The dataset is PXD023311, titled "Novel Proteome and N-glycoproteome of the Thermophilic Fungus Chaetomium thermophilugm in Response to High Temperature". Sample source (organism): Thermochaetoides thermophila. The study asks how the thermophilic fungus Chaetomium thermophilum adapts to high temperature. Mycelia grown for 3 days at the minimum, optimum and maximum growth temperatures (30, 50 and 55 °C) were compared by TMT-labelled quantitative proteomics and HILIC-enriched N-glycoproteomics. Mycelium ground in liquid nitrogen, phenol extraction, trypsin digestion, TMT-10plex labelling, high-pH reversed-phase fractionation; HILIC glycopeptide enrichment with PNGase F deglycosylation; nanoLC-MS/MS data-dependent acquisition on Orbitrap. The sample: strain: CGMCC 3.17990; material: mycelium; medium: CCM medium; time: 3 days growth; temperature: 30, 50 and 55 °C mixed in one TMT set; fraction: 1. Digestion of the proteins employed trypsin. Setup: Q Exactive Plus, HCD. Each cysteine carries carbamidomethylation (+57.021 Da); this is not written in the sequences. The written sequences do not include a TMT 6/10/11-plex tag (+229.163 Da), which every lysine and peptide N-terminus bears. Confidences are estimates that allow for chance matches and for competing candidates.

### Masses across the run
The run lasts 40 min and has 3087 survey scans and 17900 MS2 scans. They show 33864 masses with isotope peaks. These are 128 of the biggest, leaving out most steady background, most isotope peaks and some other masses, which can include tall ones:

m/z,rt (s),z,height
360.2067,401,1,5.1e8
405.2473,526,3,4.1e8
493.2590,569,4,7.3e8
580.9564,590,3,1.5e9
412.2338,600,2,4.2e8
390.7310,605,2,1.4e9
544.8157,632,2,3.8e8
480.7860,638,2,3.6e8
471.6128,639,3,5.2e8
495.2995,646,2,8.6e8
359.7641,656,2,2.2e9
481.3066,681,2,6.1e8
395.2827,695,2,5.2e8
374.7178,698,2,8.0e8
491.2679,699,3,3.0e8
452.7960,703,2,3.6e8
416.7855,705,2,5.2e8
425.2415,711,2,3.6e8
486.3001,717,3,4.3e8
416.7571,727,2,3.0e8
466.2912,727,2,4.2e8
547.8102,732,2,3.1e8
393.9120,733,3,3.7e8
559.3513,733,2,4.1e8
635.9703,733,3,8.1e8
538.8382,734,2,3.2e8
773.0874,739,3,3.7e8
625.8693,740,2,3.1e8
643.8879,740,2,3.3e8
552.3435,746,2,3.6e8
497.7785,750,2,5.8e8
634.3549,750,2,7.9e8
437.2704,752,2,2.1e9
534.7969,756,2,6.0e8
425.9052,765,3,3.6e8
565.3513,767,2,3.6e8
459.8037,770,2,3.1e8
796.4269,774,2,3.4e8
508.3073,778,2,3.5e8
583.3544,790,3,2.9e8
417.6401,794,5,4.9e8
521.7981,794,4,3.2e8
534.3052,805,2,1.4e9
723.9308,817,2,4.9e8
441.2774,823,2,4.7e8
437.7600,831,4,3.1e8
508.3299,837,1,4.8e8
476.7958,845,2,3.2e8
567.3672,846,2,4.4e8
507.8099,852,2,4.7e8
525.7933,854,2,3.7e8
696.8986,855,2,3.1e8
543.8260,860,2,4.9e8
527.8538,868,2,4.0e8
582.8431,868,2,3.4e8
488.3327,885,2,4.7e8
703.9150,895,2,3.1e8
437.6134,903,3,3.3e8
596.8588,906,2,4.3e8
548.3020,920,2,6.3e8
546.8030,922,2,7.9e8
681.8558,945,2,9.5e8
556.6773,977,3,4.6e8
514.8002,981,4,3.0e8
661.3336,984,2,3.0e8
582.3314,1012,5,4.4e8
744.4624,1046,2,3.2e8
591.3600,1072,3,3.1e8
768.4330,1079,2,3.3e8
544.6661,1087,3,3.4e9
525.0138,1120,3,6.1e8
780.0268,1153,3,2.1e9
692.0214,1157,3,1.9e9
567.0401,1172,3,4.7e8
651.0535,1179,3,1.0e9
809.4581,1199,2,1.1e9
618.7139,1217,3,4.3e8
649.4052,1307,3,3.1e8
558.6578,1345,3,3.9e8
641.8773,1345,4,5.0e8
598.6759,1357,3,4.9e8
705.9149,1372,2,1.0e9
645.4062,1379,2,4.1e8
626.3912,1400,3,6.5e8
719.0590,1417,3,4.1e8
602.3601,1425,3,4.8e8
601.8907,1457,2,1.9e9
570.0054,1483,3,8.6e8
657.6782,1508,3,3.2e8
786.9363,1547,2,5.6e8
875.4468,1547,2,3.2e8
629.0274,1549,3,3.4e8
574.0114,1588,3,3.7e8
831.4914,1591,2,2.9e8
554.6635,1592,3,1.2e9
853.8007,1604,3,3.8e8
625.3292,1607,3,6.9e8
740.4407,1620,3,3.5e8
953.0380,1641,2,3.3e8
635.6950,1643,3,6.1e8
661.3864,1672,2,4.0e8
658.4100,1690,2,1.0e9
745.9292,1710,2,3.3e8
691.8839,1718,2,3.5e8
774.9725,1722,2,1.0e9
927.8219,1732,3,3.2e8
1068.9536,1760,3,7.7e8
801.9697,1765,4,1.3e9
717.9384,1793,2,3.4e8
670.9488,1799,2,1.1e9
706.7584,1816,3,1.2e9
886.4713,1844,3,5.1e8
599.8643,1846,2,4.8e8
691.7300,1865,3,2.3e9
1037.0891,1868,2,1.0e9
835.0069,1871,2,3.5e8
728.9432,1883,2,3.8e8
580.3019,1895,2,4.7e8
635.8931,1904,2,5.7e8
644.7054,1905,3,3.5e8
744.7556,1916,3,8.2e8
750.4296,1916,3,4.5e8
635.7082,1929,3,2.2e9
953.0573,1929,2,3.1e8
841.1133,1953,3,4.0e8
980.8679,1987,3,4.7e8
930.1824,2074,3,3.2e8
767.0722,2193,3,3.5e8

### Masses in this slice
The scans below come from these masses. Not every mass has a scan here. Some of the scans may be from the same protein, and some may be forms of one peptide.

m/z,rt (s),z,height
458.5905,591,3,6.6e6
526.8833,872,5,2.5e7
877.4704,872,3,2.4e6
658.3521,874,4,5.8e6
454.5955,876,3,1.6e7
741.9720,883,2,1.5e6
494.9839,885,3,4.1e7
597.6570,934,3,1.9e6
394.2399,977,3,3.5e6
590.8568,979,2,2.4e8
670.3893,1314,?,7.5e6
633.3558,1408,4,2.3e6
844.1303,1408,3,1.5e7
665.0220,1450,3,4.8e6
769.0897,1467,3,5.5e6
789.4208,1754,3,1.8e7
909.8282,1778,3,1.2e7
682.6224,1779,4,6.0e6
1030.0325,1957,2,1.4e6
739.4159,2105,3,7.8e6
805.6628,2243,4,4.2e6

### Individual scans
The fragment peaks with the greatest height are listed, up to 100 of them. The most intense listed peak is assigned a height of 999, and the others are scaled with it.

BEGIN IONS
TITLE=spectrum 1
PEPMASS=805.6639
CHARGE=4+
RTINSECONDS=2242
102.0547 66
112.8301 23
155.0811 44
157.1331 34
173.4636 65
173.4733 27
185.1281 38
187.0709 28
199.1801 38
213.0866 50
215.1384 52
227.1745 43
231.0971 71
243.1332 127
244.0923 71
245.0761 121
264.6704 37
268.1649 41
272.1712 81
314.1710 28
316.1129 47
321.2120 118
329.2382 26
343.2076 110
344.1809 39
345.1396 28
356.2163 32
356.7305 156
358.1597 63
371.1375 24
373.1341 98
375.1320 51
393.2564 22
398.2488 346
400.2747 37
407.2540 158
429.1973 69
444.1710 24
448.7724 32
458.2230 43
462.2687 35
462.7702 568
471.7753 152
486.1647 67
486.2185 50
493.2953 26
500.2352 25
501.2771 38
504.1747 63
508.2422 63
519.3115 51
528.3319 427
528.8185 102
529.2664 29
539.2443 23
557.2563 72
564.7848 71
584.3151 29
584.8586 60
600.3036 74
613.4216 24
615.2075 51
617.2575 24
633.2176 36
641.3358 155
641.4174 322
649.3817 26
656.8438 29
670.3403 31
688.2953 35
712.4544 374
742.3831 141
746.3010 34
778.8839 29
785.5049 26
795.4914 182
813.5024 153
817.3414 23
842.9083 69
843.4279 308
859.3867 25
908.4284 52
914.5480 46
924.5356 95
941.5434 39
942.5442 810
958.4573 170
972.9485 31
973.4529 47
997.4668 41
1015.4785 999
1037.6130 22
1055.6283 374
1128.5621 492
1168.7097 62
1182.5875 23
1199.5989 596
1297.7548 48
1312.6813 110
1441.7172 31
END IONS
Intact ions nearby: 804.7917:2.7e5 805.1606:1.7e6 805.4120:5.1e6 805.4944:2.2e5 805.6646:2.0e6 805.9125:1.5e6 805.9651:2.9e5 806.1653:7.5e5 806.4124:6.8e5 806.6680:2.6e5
What it could be: unassigned

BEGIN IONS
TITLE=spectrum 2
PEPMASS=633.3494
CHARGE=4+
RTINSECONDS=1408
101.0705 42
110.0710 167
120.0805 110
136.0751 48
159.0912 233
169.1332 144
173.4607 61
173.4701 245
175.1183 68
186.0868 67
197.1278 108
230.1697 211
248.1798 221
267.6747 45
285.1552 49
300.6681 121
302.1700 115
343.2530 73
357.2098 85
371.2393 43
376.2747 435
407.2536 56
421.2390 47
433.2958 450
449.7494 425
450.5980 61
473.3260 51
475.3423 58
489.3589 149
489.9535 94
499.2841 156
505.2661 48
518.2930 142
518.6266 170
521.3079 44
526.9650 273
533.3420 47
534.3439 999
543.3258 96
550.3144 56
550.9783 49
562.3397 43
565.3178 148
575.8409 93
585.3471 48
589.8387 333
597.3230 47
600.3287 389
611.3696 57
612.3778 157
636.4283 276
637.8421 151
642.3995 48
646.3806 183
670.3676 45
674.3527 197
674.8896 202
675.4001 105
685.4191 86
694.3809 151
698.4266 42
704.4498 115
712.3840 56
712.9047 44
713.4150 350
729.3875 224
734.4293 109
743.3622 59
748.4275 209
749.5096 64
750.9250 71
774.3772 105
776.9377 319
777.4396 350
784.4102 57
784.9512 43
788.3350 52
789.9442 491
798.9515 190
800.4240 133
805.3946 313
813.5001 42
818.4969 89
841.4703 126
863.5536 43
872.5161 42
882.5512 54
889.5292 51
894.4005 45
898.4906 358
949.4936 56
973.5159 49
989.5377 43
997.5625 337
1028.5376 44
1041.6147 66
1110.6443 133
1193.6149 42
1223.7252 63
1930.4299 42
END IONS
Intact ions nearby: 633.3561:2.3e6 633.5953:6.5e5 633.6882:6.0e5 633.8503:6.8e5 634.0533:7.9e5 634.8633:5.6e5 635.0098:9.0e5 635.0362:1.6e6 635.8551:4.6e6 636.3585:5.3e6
What it could be:
#1 ANQGIQGVIINSGCANAVTGK: confident, 99%
Peak assignments: 101.0705 = imm Q; 230.1697 = cleaved tag; 267.6747 = y3++; 285.1552 = internal QGV; 376.2747 = y1+; 433.2958 = y2+; 534.3439 = y3+; 600.3287 = b4+; 685.4191 = a5+; 704.4498 = y5+; 713.4150 = b5+; 818.4969 = y6+; 841.4703 = b6+; 889.5292 = y7+; 898.4906 = b7+; 997.5625 = b8+; 1110.6443 = b9+; 1193.6149 = y10+; 1223.7252 = b10+

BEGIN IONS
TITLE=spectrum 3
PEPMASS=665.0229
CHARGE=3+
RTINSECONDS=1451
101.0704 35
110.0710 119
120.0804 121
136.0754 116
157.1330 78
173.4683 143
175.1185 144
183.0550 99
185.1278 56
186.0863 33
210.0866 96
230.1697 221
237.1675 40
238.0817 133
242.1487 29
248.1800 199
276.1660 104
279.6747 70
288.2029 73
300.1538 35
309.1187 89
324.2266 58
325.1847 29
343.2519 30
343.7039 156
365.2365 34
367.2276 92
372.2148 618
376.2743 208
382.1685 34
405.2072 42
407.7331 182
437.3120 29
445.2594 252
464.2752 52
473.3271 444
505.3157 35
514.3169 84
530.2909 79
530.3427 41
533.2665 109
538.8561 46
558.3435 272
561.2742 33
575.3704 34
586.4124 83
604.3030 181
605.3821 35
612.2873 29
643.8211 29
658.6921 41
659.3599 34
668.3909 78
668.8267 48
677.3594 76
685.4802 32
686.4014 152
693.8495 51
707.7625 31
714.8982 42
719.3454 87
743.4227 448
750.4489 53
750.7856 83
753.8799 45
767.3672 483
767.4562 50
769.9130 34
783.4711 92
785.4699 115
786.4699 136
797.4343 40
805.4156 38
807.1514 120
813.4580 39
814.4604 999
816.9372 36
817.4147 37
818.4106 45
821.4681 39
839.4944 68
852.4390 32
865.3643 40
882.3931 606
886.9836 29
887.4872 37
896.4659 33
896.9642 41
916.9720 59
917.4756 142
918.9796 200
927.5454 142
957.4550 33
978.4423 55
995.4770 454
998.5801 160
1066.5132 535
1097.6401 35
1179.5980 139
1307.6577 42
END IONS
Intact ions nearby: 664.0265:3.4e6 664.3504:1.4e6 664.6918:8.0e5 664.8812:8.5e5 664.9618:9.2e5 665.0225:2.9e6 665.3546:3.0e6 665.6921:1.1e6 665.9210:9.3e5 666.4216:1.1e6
What it could be:
#1 SGALQGAIAIDYAQETR: confident, 99%
Peak assignments: 101.0704 = imm Q; 136.0754 = imm Y; 157.1330 = internal AL-CO; 175.1185 = y1+; 185.1278 = internal AL; 186.0863 = internal QG; 230.1697 = cleaved tag; 242.1487 = internal LQ; 276.1660 = y2+; 300.1538 = internal AID; 405.2072 = y3+; 445.2594 = b3+; 533.2665 = y4+; 558.3435 = b4+; 604.3030 = y5+; 668.3909 = b5-H2O+; 686.4014 = b5+; 743.4227 = b6+; 767.3672 = y6+; 786.4699 = a7+; 797.4343 = b7-NH3+; 814.4604 = b7+; 865.3643 = y7-NH3+; 882.3931 = y7+; 927.5454 = b8+; 978.4423 = y8-NH3+; 995.4770 = y8+; 998.5801 = b9+; 1066.5132 = y9+; 1179.5980 = y10+; 1307.6577 = y12+

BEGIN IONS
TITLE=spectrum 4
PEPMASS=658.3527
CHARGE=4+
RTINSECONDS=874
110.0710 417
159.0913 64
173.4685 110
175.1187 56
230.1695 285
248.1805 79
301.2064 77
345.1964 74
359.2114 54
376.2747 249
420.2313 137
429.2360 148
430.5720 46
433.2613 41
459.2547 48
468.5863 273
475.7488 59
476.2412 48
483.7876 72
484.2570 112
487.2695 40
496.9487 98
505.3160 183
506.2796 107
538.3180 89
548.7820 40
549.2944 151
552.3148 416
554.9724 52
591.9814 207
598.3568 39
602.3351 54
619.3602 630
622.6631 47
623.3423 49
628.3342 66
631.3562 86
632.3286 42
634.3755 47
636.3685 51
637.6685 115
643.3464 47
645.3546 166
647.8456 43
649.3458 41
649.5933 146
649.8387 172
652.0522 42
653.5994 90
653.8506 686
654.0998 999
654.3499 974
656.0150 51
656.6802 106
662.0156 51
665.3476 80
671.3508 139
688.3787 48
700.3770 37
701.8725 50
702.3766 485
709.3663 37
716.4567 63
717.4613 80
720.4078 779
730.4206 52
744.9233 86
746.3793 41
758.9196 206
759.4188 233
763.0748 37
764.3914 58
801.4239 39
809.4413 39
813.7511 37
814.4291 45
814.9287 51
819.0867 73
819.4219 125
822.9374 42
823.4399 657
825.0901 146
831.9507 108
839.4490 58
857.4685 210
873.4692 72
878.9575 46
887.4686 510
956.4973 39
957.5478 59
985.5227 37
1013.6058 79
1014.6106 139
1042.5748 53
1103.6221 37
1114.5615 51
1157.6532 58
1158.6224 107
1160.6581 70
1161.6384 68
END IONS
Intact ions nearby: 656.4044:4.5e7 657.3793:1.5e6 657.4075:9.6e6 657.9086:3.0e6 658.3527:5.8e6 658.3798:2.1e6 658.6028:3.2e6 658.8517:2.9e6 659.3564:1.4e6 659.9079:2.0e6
What it could be:
#1 DKYTHWNIEQHTNEK: confident, 99%
Peak assignments: 110.0710 = imm H; 159.0913 = imm W; 230.1695 = cleaved tag; 345.1964 = b1+; 376.2747 = y1+; 420.2313 = y5-H2O++; 429.2360 = y5++; 430.5720 = b6+++; 433.2613 = b3++; 468.5863 = b7+++; 483.7876 = b4++; 484.2570 = y6-H2O++; 505.3160 = y2+; 506.2796 = b8+++; 548.7820 = y7-H2O++; 549.2944 = b9+++; 552.3148 = b5++; 591.9814 = b10+++; 602.3351 = y3-NH3+; 619.3602 = y3+; 637.6685 = b11+++; 645.3546 = b6++; 653.8506 = precursor-H2O++++; 654.0998 = precursor-NH3++++; 654.3499 = precursor-NH3++++ isotope; 671.3508 = y9++; 702.3766 = b7++; 709.3663 = b13+++; 720.4078 = y4+; 758.9196 = b8++; 759.4188 = b8++ isotope; 764.3914 = y10++; 814.4291 = b9-H2O++; 814.9287 = b9-NH3++; 823.4399 = b9++; 839.4490 = y5-H2O+; 857.4685 = y5+; 878.9575 = b10-NH3++; 887.4686 = b10++; 985.5227 = y6+; 1103.6221 = b5+; 1114.5615 = y7+
Likely co-fragmented peptide: EQVGGLTQVR, 2+, precursor 658.38. Ions: 175.1187 = y1+; 487.2695 = b2+; 700.3770 = b5+; 730.4206 = y7+; 957.5478 = y9+; 1042.5748 = b8+

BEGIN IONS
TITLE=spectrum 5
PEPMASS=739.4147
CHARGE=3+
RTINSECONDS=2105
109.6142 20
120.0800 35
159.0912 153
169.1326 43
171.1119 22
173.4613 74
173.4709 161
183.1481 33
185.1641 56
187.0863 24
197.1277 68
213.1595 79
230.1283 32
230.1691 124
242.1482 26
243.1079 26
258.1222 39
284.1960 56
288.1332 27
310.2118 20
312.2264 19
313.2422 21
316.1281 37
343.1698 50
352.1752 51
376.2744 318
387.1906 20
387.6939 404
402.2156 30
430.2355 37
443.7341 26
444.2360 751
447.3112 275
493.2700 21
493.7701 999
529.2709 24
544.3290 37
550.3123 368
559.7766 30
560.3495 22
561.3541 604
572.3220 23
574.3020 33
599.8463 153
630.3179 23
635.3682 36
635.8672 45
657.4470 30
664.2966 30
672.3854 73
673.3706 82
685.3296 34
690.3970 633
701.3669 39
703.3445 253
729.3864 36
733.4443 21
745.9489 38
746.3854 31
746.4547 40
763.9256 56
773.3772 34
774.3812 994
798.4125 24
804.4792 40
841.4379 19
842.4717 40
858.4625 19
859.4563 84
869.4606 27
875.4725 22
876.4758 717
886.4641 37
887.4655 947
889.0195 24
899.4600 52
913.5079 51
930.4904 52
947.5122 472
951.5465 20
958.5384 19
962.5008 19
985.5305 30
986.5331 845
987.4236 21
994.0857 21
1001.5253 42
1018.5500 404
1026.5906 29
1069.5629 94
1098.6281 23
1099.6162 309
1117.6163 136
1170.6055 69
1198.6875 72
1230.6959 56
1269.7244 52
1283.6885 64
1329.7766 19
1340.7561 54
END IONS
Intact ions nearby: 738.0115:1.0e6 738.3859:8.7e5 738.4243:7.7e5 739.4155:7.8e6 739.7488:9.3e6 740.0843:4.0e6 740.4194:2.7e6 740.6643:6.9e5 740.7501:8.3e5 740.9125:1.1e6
What it could be:
#1 GDATEAIVLVAAWENAK: confident, 99%
Peak assignments: 159.0912 = imm W; 171.1119 = internal VA; 185.1641 = internal IV-CO; 213.1595 = internal IV; 230.1283 = internal AW-CO; 230.1691 = cleaved tag; 242.1482 = internal VAA; 258.1222 = internal AW; 284.1960 = internal AIV; 288.1332 = internal WE-CO; 312.2264 = internal VLV; 316.1281 = internal WE; 376.2744 = y1+; 402.2156 = b2+; 447.3112 = y2+; 544.3290 = y3-NH3+; 550.3123 = y8-H2O++; 561.3541 = y3+; 574.3020 = b4+; 672.3854 = y4-H2O+; 673.3706 = y4-NH3+; 685.3296 = b5-H2O+; 690.3970 = y4+; 703.3445 = b5+; 746.3854 = a6+; 774.3812 = b6+; 858.4625 = y5-H2O+; 859.4563 = y5-NH3+; 869.4606 = b7-H2O+; 876.4758 = y5+; 887.4655 = b7+; 930.4904 = y6-NH3+; 947.5122 = y6+; 958.5384 = a8+; 986.5331 = b8+; 1001.5253 = y7-NH3+; 1018.5500 = y7+; 1099.6162 = b9+; 1117.6163 = y8+; 1198.6875 = b10+; 1230.6959 = y9+; 1269.7244 = b11+; 1329.7766 = y10+; 1340.7561 = b12+

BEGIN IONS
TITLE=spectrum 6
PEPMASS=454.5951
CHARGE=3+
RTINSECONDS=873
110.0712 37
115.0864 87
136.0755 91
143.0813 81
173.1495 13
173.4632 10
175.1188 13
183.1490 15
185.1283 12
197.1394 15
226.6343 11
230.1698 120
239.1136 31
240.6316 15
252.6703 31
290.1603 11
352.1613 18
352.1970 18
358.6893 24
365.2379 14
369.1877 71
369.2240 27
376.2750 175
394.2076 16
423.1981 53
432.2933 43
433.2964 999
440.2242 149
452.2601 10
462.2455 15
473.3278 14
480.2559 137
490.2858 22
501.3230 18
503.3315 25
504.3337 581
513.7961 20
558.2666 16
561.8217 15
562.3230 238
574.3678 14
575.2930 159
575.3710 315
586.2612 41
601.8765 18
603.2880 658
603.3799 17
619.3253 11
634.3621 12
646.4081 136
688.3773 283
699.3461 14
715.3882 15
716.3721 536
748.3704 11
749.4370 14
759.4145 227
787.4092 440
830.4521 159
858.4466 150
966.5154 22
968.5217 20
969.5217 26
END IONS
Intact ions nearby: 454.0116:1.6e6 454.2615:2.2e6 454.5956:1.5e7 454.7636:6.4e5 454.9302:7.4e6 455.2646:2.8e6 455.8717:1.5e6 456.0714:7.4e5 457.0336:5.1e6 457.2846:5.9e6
What it could be: no peptide assigned

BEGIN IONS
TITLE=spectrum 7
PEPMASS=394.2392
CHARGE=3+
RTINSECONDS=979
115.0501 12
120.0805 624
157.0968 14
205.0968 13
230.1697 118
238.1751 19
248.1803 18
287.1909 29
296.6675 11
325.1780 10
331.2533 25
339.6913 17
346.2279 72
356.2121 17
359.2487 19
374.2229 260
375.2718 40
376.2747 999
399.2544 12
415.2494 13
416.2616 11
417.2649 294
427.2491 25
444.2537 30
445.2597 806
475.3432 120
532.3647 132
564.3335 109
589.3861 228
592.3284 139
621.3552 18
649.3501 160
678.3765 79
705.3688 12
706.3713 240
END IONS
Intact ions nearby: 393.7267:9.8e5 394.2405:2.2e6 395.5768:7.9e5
What it could be:
#1 GSAFGGVK: confident, 99%
Peak assignments: 115.0501 = internal GG; 120.0805 = imm F; 157.0968 = internal GV; 205.0968 = internal FG; 230.1697 = cleaved tag; 238.1751 = y2++; 287.1909 = b1+; 346.2279 = a2+; 356.2121 = b2-H2O+; 359.2487 = y1-NH3+; 374.2229 = b2+; 376.2747 = y1+; 417.2649 = a3+; 427.2491 = b3-H2O+; 445.2597 = b3+; 475.3432 = y2+; 532.3647 = y3+; 564.3335 = a4+; 589.3861 = y4+; 592.3284 = b4+; 621.3552 = a5+; 649.3501 = b5+; 678.3765 = a6+; 706.3713 = b6+

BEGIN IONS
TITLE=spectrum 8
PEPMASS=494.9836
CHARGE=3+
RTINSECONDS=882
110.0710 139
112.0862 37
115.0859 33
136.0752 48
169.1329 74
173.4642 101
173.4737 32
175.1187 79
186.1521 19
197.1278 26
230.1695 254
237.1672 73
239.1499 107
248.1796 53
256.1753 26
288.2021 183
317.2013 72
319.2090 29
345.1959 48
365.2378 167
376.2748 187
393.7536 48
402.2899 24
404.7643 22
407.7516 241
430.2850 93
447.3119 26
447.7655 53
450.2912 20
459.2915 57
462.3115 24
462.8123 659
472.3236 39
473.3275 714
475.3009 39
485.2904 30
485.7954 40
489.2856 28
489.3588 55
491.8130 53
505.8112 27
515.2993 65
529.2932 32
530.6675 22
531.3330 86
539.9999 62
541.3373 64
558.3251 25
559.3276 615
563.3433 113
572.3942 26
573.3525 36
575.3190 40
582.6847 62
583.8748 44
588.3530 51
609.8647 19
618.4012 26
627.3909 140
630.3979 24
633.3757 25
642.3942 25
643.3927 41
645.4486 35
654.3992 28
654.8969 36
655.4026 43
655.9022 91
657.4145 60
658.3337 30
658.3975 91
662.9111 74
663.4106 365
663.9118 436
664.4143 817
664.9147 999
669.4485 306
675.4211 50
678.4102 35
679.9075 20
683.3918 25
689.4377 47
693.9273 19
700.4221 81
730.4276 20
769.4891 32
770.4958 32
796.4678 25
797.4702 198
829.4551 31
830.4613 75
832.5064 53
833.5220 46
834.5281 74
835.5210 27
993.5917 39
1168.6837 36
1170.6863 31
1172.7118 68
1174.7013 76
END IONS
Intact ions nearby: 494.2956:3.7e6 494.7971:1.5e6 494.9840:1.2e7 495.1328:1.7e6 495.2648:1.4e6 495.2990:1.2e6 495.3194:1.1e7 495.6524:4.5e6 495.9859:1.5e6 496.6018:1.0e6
What it could be:
#1 SIEVRPVPK: confident, 99%
Peak assignments: 112.0862 = imm R-NH3; 230.1695 = cleaved tag; 237.1672 = y2++; 317.2013 = b1+; 376.2748 = y1+; 402.2899 = a2+; 404.7643 = y5-NH3++; 407.7516 = b5++; 430.2850 = b2+; 447.7655 = b6-NH3++; 462.8123 = y6++; 473.3275 = y2+; 505.8112 = b7++; 531.3330 = a3+; 559.3276 = b3+; 572.3942 = y3+; 583.8748 = y8++; 630.3979 = a4+; 658.3975 = b4+; 669.4485 = y4+; 797.4702 = b5-NH3+; 993.5917 = b7-NH3+

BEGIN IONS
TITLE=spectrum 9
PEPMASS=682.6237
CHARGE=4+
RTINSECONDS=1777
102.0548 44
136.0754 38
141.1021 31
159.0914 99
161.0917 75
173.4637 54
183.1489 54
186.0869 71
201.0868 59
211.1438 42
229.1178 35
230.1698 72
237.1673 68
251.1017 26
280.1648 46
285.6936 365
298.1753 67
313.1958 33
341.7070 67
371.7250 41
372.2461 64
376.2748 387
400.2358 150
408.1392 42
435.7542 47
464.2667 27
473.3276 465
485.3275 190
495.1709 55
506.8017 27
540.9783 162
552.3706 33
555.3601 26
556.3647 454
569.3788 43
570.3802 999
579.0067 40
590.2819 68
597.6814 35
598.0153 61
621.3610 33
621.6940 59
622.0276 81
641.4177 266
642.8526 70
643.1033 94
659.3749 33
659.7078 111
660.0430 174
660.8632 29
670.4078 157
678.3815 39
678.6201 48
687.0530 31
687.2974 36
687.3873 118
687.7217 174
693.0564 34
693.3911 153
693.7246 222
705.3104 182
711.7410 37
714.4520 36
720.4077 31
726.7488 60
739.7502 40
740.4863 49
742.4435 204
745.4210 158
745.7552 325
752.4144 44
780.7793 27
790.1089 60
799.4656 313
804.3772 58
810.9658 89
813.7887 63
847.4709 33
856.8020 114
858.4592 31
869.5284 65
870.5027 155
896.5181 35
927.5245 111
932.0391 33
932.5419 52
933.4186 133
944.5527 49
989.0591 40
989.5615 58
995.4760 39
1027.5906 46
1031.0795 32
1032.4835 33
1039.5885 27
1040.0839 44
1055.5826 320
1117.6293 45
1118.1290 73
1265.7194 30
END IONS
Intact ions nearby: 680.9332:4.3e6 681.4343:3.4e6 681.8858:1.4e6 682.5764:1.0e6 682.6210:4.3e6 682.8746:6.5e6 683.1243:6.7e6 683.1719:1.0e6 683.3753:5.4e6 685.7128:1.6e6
What it could be:
#1 AAIAWGAGQPLSYEDVEVAPPK: confident, 99%
Peak assignments: 102.0548 = imm E; 136.0754 = imm Y; 159.0914 = imm W; 183.1489 = internal PL-CO; 186.0869 = internal GQ; 211.1438 = internal PL; 229.1178 = internal VE; 230.1698 = cleaved tag; 237.1673 = y2++; 251.1017 = internal SY; 280.1648 = internal PLS-H2O; 285.6936 = y3++; 298.1753 = internal PLS; 372.2461 = b2+; 376.2748 = y1+; 408.1392 = internal YED; 473.3276 = y2+; 485.3275 = b3+; 495.1709 = internal SYED; 552.3706 = y3-H2O+; 556.3647 = b4+; 570.3802 = y3+; 590.2819 = internal PLSYE; 641.4177 = y4+; 705.3104 = internal PLSYED; 714.4520 = a5+; 740.4863 = y5+; 742.4435 = b5+; 799.4656 = b6+; 869.5284 = y6+; 870.5027 = b7+; 927.5245 = b8+; 1027.5906 = a9+; 1055.5826 = b9+; 1265.7194 = b11+

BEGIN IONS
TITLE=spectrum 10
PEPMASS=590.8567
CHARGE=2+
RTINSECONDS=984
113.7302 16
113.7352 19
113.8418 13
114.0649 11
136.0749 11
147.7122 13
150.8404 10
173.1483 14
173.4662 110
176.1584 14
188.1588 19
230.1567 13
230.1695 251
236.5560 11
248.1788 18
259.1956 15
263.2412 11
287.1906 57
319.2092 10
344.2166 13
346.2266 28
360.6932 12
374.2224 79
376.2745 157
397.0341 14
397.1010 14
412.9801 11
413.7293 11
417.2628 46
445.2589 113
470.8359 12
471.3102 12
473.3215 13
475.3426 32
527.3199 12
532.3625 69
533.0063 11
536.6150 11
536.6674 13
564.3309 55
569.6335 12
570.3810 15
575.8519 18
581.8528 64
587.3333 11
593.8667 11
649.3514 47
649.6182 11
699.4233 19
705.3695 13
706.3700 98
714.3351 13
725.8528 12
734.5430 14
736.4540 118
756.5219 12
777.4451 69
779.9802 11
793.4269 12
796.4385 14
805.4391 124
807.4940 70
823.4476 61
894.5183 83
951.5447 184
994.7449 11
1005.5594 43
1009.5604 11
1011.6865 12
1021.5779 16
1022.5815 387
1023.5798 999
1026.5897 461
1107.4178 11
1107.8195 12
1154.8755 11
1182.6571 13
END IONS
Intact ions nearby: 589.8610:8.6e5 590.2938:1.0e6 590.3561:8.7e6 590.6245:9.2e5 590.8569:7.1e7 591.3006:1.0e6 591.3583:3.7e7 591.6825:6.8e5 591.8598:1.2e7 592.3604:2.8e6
The same neutral mass as scan 7, at another charge and at about the same time. Recurring here: that scan's b1+, b2+, b3+, b5+, b6+, y1+, y2+ and y3+.
What it could be:
#1 GSAFGGVK: confident, 99%
Peak assignments: 230.1695 = cleaved tag; 259.1956 = a1+; 287.1906 = b1+; 346.2266 = a2+; 374.2224 = b2+; 376.2745 = y1+; 417.2628 = a3+; 445.2589 = b3+; 475.3426 = y2+; 532.3625 = y3+; 581.8528 = precursor-H2O++; 649.3514 = b5+; 706.3700 = b6+; 736.4540 = y5+; 777.4451 = a7+; 805.4391 = b7+; 807.4940 = y6+; 894.5183 = y7+

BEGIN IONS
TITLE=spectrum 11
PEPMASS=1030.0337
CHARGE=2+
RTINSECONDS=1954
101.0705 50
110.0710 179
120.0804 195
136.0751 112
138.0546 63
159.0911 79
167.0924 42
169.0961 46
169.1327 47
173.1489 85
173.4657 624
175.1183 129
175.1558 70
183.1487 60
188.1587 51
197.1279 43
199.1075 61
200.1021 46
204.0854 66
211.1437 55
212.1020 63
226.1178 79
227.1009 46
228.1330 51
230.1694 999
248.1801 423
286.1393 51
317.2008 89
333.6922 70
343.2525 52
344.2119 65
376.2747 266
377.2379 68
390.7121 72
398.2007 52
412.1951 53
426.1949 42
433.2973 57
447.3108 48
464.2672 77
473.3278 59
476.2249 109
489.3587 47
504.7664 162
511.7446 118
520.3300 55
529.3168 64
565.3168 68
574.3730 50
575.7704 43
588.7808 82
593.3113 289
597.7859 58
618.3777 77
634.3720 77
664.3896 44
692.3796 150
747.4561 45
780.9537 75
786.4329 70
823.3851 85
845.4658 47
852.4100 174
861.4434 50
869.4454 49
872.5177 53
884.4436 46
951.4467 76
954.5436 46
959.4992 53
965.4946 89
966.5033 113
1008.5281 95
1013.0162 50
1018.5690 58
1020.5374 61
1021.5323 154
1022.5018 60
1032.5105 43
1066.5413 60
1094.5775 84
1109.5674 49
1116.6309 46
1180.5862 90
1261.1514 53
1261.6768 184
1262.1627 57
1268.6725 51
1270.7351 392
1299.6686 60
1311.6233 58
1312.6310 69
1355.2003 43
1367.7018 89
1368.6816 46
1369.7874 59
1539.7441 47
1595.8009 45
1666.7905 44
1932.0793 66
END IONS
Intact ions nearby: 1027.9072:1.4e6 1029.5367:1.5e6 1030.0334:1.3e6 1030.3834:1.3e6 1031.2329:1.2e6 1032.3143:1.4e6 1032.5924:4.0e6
What it could be: unassigned

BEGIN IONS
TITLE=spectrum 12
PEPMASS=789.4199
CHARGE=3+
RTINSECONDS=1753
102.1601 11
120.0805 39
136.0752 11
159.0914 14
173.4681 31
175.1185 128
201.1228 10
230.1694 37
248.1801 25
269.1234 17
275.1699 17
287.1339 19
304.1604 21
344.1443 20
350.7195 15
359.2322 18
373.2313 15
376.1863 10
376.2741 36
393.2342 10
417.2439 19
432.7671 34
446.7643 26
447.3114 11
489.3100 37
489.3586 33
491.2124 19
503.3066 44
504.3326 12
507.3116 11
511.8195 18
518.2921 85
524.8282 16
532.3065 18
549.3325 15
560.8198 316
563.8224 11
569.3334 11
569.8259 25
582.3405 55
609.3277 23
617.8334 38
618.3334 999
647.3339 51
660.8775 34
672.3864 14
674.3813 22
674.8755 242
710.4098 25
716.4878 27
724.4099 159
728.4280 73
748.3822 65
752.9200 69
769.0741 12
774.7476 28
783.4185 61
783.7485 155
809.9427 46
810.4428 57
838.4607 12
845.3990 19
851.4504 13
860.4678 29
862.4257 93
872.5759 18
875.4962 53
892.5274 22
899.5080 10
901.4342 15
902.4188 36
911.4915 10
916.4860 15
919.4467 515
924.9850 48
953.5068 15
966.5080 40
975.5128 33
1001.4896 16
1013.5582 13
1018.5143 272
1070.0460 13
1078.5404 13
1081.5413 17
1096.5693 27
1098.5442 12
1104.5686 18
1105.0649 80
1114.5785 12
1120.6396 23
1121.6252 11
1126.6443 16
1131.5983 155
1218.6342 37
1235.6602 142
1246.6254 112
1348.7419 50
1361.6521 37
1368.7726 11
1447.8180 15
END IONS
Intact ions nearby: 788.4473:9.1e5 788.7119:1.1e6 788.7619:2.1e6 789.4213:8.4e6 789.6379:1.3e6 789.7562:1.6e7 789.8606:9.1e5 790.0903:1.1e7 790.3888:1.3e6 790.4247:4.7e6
What it could be:
#1 YRPVFLDDIVGNTETIER: confident, 99%
Peak assignments: 120.0805 = imm F; 136.0752 = imm Y; 175.1185 = y1+; 230.1694 = cleaved tag; 275.1699 = b2++; 287.1339 = y2-NH3+; 304.1604 = y2+; 344.1443 = internal LDD; 373.2313 = b4++; 376.1863 = internal FLD; 393.2342 = b1+; 417.2439 = y3+; 446.7643 = b5++; 491.2124 = internal FLDD; 503.3066 = b6++; 518.2921 = y4+; 532.3065 = b2-NH3+; 549.3325 = b2+; 560.8198 = b7++; 609.3277 = b8-H2O++; 618.3334 = b8++; 647.3339 = y5+; 674.8755 = b9++; 724.4099 = b10++; 728.4280 = b4-NH3+; 748.3822 = y6+; 752.9200 = b11++; 783.4185 = precursor-H2O+++; 783.7485 = precursor-NH3+++; 809.9427 = b12++; 810.4428 = b12++ isotope; 845.3990 = y7-NH3+; 860.4678 = b13++; 862.4257 = y7+; 875.4962 = b5-NH3+; 892.5274 = b5+; 901.4342 = y8-H2O+; 902.4188 = y8-NH3+; 919.4467 = y8+; 924.9850 = b14++; 966.5080 = b15-H2O++; 975.5128 = b15++; 1001.4896 = y9-NH3+; 1018.5143 = y9+; 1096.5693 = b17++; 1114.5785 = y10-NH3+; 1120.6396 = b7+; 1131.5983 = y10+; 1218.6342 = b8-NH3+; 1235.6602 = b8+; 1246.6254 = y11+; 1348.7419 = b9+; 1361.6521 = y12+; 1447.8180 = b10+

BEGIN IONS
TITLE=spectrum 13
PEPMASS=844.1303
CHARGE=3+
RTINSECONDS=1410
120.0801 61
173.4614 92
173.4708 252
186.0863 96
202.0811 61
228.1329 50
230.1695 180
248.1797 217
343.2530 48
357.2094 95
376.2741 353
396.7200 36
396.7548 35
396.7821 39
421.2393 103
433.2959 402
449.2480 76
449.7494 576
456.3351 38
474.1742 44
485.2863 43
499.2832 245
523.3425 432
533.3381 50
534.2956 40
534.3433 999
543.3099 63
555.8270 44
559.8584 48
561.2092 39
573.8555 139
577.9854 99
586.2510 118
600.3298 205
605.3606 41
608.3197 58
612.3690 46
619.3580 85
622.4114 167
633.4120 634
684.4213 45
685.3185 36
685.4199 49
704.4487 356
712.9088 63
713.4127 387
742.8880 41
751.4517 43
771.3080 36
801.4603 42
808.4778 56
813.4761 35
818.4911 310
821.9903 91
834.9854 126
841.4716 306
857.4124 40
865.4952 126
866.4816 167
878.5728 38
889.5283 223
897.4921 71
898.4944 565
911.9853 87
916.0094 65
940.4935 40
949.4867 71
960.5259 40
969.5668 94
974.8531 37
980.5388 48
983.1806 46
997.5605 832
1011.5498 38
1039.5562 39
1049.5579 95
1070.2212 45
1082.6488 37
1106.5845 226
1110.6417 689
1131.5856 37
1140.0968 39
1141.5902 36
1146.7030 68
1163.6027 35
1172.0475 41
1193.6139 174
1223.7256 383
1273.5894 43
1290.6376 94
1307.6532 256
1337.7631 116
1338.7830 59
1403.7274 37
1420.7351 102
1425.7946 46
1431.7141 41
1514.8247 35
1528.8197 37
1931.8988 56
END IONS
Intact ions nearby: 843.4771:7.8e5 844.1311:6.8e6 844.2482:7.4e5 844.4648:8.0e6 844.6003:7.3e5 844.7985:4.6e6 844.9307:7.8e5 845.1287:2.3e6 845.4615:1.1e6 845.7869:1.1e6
The same neutral mass as scan 2, at another charge and at about the same time. Recurring here: scan 2's b10+, y1+, y2+, y3+, y5+, y6+, y7+ and y10+.
What it could be:
#1 ANQGIQGVIINSGCANAVTGK: confident, 99%
Peak assignments: 186.0863 = internal QG; 202.0811 = internal NS; 228.1329 = internal IN; 230.1695 = cleaved tag; 376.2741 = y1+; 433.2959 = y2+; 534.3433 = y3+; 543.3099 = b3+; 600.3298 = b4+; 633.4120 = y4+; 685.4199 = a5+; 704.4487 = y5+; 713.4127 = b5+; 801.4603 = y6-NH3+; 813.4761 = a6+; 818.4911 = y6+; 841.4716 = b6+; 889.5283 = y7+; 898.4944 = b7+; 969.5668 = a8+; 980.5388 = b8-NH3+; 997.5605 = b8+; 1049.5579 = y8+; 1082.6488 = a9+; 1106.5845 = y9+; 1110.6417 = b9+; 1193.6139 = y10+; 1223.7256 = b10+; 1290.6376 = y11-NH3+; 1307.6532 = y11+; 1337.7631 = b11+; 1420.7351 = y12+

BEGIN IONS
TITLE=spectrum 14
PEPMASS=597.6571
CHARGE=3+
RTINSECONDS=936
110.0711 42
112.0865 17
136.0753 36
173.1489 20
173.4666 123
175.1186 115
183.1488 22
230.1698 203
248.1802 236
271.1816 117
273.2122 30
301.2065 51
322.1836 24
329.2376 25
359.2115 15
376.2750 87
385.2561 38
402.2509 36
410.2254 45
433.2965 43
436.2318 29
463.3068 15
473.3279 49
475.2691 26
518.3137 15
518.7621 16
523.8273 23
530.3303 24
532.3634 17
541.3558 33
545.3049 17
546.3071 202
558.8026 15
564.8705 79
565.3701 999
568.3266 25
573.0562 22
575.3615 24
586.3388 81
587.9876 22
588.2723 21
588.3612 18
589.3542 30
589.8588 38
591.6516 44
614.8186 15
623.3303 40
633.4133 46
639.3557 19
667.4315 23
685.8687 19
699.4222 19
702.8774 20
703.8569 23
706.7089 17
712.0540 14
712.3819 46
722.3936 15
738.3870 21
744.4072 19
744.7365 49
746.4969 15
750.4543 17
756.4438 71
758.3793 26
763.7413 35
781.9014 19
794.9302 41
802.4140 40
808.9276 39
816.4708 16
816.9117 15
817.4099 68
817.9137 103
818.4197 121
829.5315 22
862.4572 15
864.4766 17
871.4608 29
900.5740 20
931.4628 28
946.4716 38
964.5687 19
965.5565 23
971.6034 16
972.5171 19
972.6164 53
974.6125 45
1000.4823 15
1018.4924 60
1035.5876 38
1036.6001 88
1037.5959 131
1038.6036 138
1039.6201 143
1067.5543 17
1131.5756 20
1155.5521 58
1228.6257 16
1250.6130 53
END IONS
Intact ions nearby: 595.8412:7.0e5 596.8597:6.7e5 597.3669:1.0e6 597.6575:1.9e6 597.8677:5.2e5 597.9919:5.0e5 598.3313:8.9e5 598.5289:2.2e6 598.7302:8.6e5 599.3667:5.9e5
What it could be:
#1 SASAPISEYDRPLR: confident, 99%
Peak assignments: 112.0865 = imm R-NH3; 136.0753 = imm Y; 175.1186 = y1+; 230.1698 = cleaved tag; 271.1816 = y4++; 385.2561 = y3+; 410.2254 = y6++; 475.2691 = b3+; 518.3137 = a4+; 541.3558 = y4+; 546.3071 = b4+; 591.6516 = precursor-H2O+++; 614.8186 = y10-NH3++; 623.3303 = y10++; 639.3557 = y5-NH3+; 703.8569 = b11++; 756.4438 = b6+; 802.4140 = y6-NH3+; 808.9276 = b13++; 931.4628 = y7-NH3+; 972.5171 = b8+; 1018.4924 = y8-NH3+; 1131.5756 = y9-NH3+; 1228.6257 = y10-NH3+; 1250.6130 = b10+

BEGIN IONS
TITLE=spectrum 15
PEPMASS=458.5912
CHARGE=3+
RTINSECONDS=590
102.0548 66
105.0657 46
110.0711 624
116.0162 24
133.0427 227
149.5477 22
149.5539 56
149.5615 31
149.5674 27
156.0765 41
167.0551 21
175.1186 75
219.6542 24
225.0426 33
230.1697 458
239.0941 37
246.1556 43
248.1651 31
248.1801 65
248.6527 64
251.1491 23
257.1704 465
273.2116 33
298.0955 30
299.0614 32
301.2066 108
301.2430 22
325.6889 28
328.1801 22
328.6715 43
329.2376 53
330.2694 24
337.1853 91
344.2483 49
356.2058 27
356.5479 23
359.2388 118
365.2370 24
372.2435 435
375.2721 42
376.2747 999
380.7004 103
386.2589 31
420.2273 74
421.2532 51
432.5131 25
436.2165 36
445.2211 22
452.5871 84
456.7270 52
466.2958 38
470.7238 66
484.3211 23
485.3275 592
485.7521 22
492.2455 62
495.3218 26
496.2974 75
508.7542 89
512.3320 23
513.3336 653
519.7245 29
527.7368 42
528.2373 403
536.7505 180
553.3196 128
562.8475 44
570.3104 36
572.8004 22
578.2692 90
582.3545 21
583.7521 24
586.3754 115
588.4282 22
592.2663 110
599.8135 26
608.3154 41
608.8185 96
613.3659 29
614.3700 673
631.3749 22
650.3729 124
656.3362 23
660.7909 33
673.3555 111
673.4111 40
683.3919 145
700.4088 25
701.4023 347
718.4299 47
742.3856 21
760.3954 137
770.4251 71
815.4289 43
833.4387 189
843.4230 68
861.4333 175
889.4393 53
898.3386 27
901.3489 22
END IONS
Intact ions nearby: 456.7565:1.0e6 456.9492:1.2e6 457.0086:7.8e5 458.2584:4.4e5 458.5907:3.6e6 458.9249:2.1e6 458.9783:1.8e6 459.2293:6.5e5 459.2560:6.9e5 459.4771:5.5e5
What it could be:
#1 AALESCHK: confident, 99%
Peak assignments: 102.0548 = imm E; 110.0711 = imm H; 133.0427 = imm C(cam); 230.1697 = cleaved tag; 257.1704 = y2++; 273.2116 = a1+; 298.0955 = internal CH; 301.2066 = b1+; 328.6715 = y3-NH3++; 337.1853 = y3++; 344.2483 = a2+; 372.2435 = b2+; 376.2747 = y1+; 380.7004 = y4++; 436.2165 = y5-H2O++; 445.2211 = y5++; 452.5871 = precursor-H2O+++; 485.3275 = b3+; 495.3218 = y2-H2O+; 513.3336 = y2+; 586.3754 = a4+; 614.3700 = b4+; 656.3362 = y3-NH3+; 673.4111 = a5+; 683.3919 = b5-H2O+; 701.4023 = b5+; 742.3856 = y4-H2O+; 760.3954 = y4+; 833.4387 = a6+; 843.4230 = b6-H2O+; 861.4333 = b6+; 889.4393 = y5+

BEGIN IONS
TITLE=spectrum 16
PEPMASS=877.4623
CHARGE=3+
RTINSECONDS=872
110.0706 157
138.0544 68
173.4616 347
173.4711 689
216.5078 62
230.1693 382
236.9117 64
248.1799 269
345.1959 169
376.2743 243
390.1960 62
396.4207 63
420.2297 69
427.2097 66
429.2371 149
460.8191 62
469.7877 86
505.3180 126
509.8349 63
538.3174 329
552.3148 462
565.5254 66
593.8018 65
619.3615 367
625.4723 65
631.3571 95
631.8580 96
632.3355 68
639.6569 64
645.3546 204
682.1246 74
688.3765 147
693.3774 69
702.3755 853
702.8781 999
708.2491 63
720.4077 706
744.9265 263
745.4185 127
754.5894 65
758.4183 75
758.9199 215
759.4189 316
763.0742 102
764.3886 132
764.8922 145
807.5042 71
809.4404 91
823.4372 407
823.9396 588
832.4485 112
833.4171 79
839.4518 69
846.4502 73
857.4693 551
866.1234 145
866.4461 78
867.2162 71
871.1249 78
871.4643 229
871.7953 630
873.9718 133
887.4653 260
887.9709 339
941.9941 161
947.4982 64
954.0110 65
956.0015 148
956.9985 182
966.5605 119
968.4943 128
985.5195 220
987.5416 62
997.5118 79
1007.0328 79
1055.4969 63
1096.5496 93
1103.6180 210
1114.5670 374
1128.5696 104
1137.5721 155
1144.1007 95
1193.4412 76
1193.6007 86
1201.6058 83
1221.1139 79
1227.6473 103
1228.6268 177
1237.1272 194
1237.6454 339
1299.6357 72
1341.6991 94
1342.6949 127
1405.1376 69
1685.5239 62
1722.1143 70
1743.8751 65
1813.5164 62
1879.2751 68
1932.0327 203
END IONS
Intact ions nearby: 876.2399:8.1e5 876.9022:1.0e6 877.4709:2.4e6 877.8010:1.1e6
The same neutral mass as scan 4, at another charge and at about the same time. Recurring here: that scan's y2+, y3+, y4+, y5+, y5++, y6+, y7+ and y10++.
What it could be:
#1 DKYTHWNIEQHTNEK: probable, 90%
Peak assignments: 110.0706 = imm H; 230.1693 = cleaved tag; 345.1959 = b1+; 376.2743 = y1+; 420.2297 = y5-H2O++; 429.2371 = y5++; 505.3180 = y2+; 552.3148 = b5++; 619.3615 = y3+; 645.3546 = b6++; 693.3774 = b7-H2O++; 702.3755 = b7++; 702.8781 = b7++ isotope; 720.4077 = y4+; 758.9199 = b8++; 759.4189 = b8++ isotope; 764.3886 = y10++; 764.8922 = y10++ isotope; 823.4372 = b9++; 823.9396 = b9++ isotope; 839.4518 = y5-H2O+; 857.4693 = y5+; 871.4643 = precursor-H2O+++; 871.7953 = precursor-NH3+++; 887.4653 = b10++; 887.9709 = b10++ isotope; 956.0015 = b11++; 966.5605 = b4+; 968.4943 = y6-NH3+; 985.5195 = y6+; 997.5118 = b12-H2O++; 1096.5496 = y7-H2O+; 1103.6180 = b5+; 1114.5670 = y7+; 1227.6473 = y8+; 1341.6991 = y9+; 1342.6949 = y9+ isotope

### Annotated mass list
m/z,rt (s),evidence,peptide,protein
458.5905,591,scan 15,AALESCHK,S-(hydroxymethyl)glutathione dehydrogenase (G0SDQ6)
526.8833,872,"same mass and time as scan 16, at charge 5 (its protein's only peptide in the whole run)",DKYTHWNIEQHTNEK,Dolichyl-phosphate-mannose--protein mannosyltransferase (G0S039) (rests on one peptide)
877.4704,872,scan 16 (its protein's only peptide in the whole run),DKYTHWNIEQHTNEK,Dolichyl-phosphate-mannose--protein mannosyltransferase (G0S039) (rests on one peptide)
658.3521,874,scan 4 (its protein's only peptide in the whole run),DKYTHWNIEQHTNEK,Dolichyl-phosphate-mannose--protein mannosyltransferase (G0S039) (rests on one peptide)
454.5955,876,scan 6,unassigned,-
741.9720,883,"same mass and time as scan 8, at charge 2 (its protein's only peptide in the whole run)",SIEVRPVPK,NAD(P)-binding domain-containing protein (G0S4W4) (rests on one peptide)
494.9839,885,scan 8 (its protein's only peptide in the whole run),SIEVRPVPK,NAD(P)-binding domain-containing protein (G0S4W4) (rests on one peptide)
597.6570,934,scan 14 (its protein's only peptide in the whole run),SASAPISEYDRPLR,Uncharacterized protein (G0SGN5) (rests on one peptide)
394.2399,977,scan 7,GSAFGGVK,S-(hydroxymethyl)glutathione dehydrogenase (G0SDQ6)
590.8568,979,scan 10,GSAFGGVK,S-(hydroxymethyl)glutathione dehydrogenase (G0SDQ6)
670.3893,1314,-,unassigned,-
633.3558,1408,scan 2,ANQGIQGVIINSGCANAVTGK,"Arginine biosynthesis bifunctional protein ArgJ, mitochondrial (G0SGJ3)"
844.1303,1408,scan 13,ANQGIQGVIINSGCANAVTGK,"Arginine biosynthesis bifunctional protein ArgJ, mitochondrial (G0SGJ3)"
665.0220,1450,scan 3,SGALQGAIAIDYAQETR,GPI transamidase-like protein (G0SB33)
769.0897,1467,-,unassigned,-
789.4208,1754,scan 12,YRPVFLDDIVGNTETIER,"Arginine biosynthesis bifunctional protein ArgJ, mitochondrial (G0SGJ3)"
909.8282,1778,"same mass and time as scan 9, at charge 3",AAIAWGAGQPLSYEDVEVAPPK,S-(hydroxymethyl)glutathione dehydrogenase (G0SDQ6)
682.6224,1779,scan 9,AAIAWGAGQPLSYEDVEVAPPK,S-(hydroxymethyl)glutathione dehydrogenase (G0SDQ6)
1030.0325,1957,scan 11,unassigned,-
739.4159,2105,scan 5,GDATEAIVLVAAWENAK,GPI transamidase-like protein (G0SB33)
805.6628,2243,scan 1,unassigned,-

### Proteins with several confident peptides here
- Scans 2, 12 and 13: 2 peptides of Arginine biosynthesis bifunctional protein ArgJ, mitochondrial (CTHT_0066530, G0SGJ3, Chaetomium thermophilum). These scans cover residues 132-152 and 485-502 of its 803 residues.
- Scans 3 and 5: 2 peptides of GPI transamidase-like protein (CTHT_0048720, G0SB33, Chaetomium thermophilum). These scans cover residues 398-414 and 477-493 of its 867 residues.
- Scans 7, 9, 10 and 15: 3 peptides of S-(hydroxymethyl)glutathione dehydrogenase (CTHT_0052630, G0SDQ6, Chaetomium thermophilum). These scans cover residues 15-36, 284-291 and 323-330 of its 384 residues.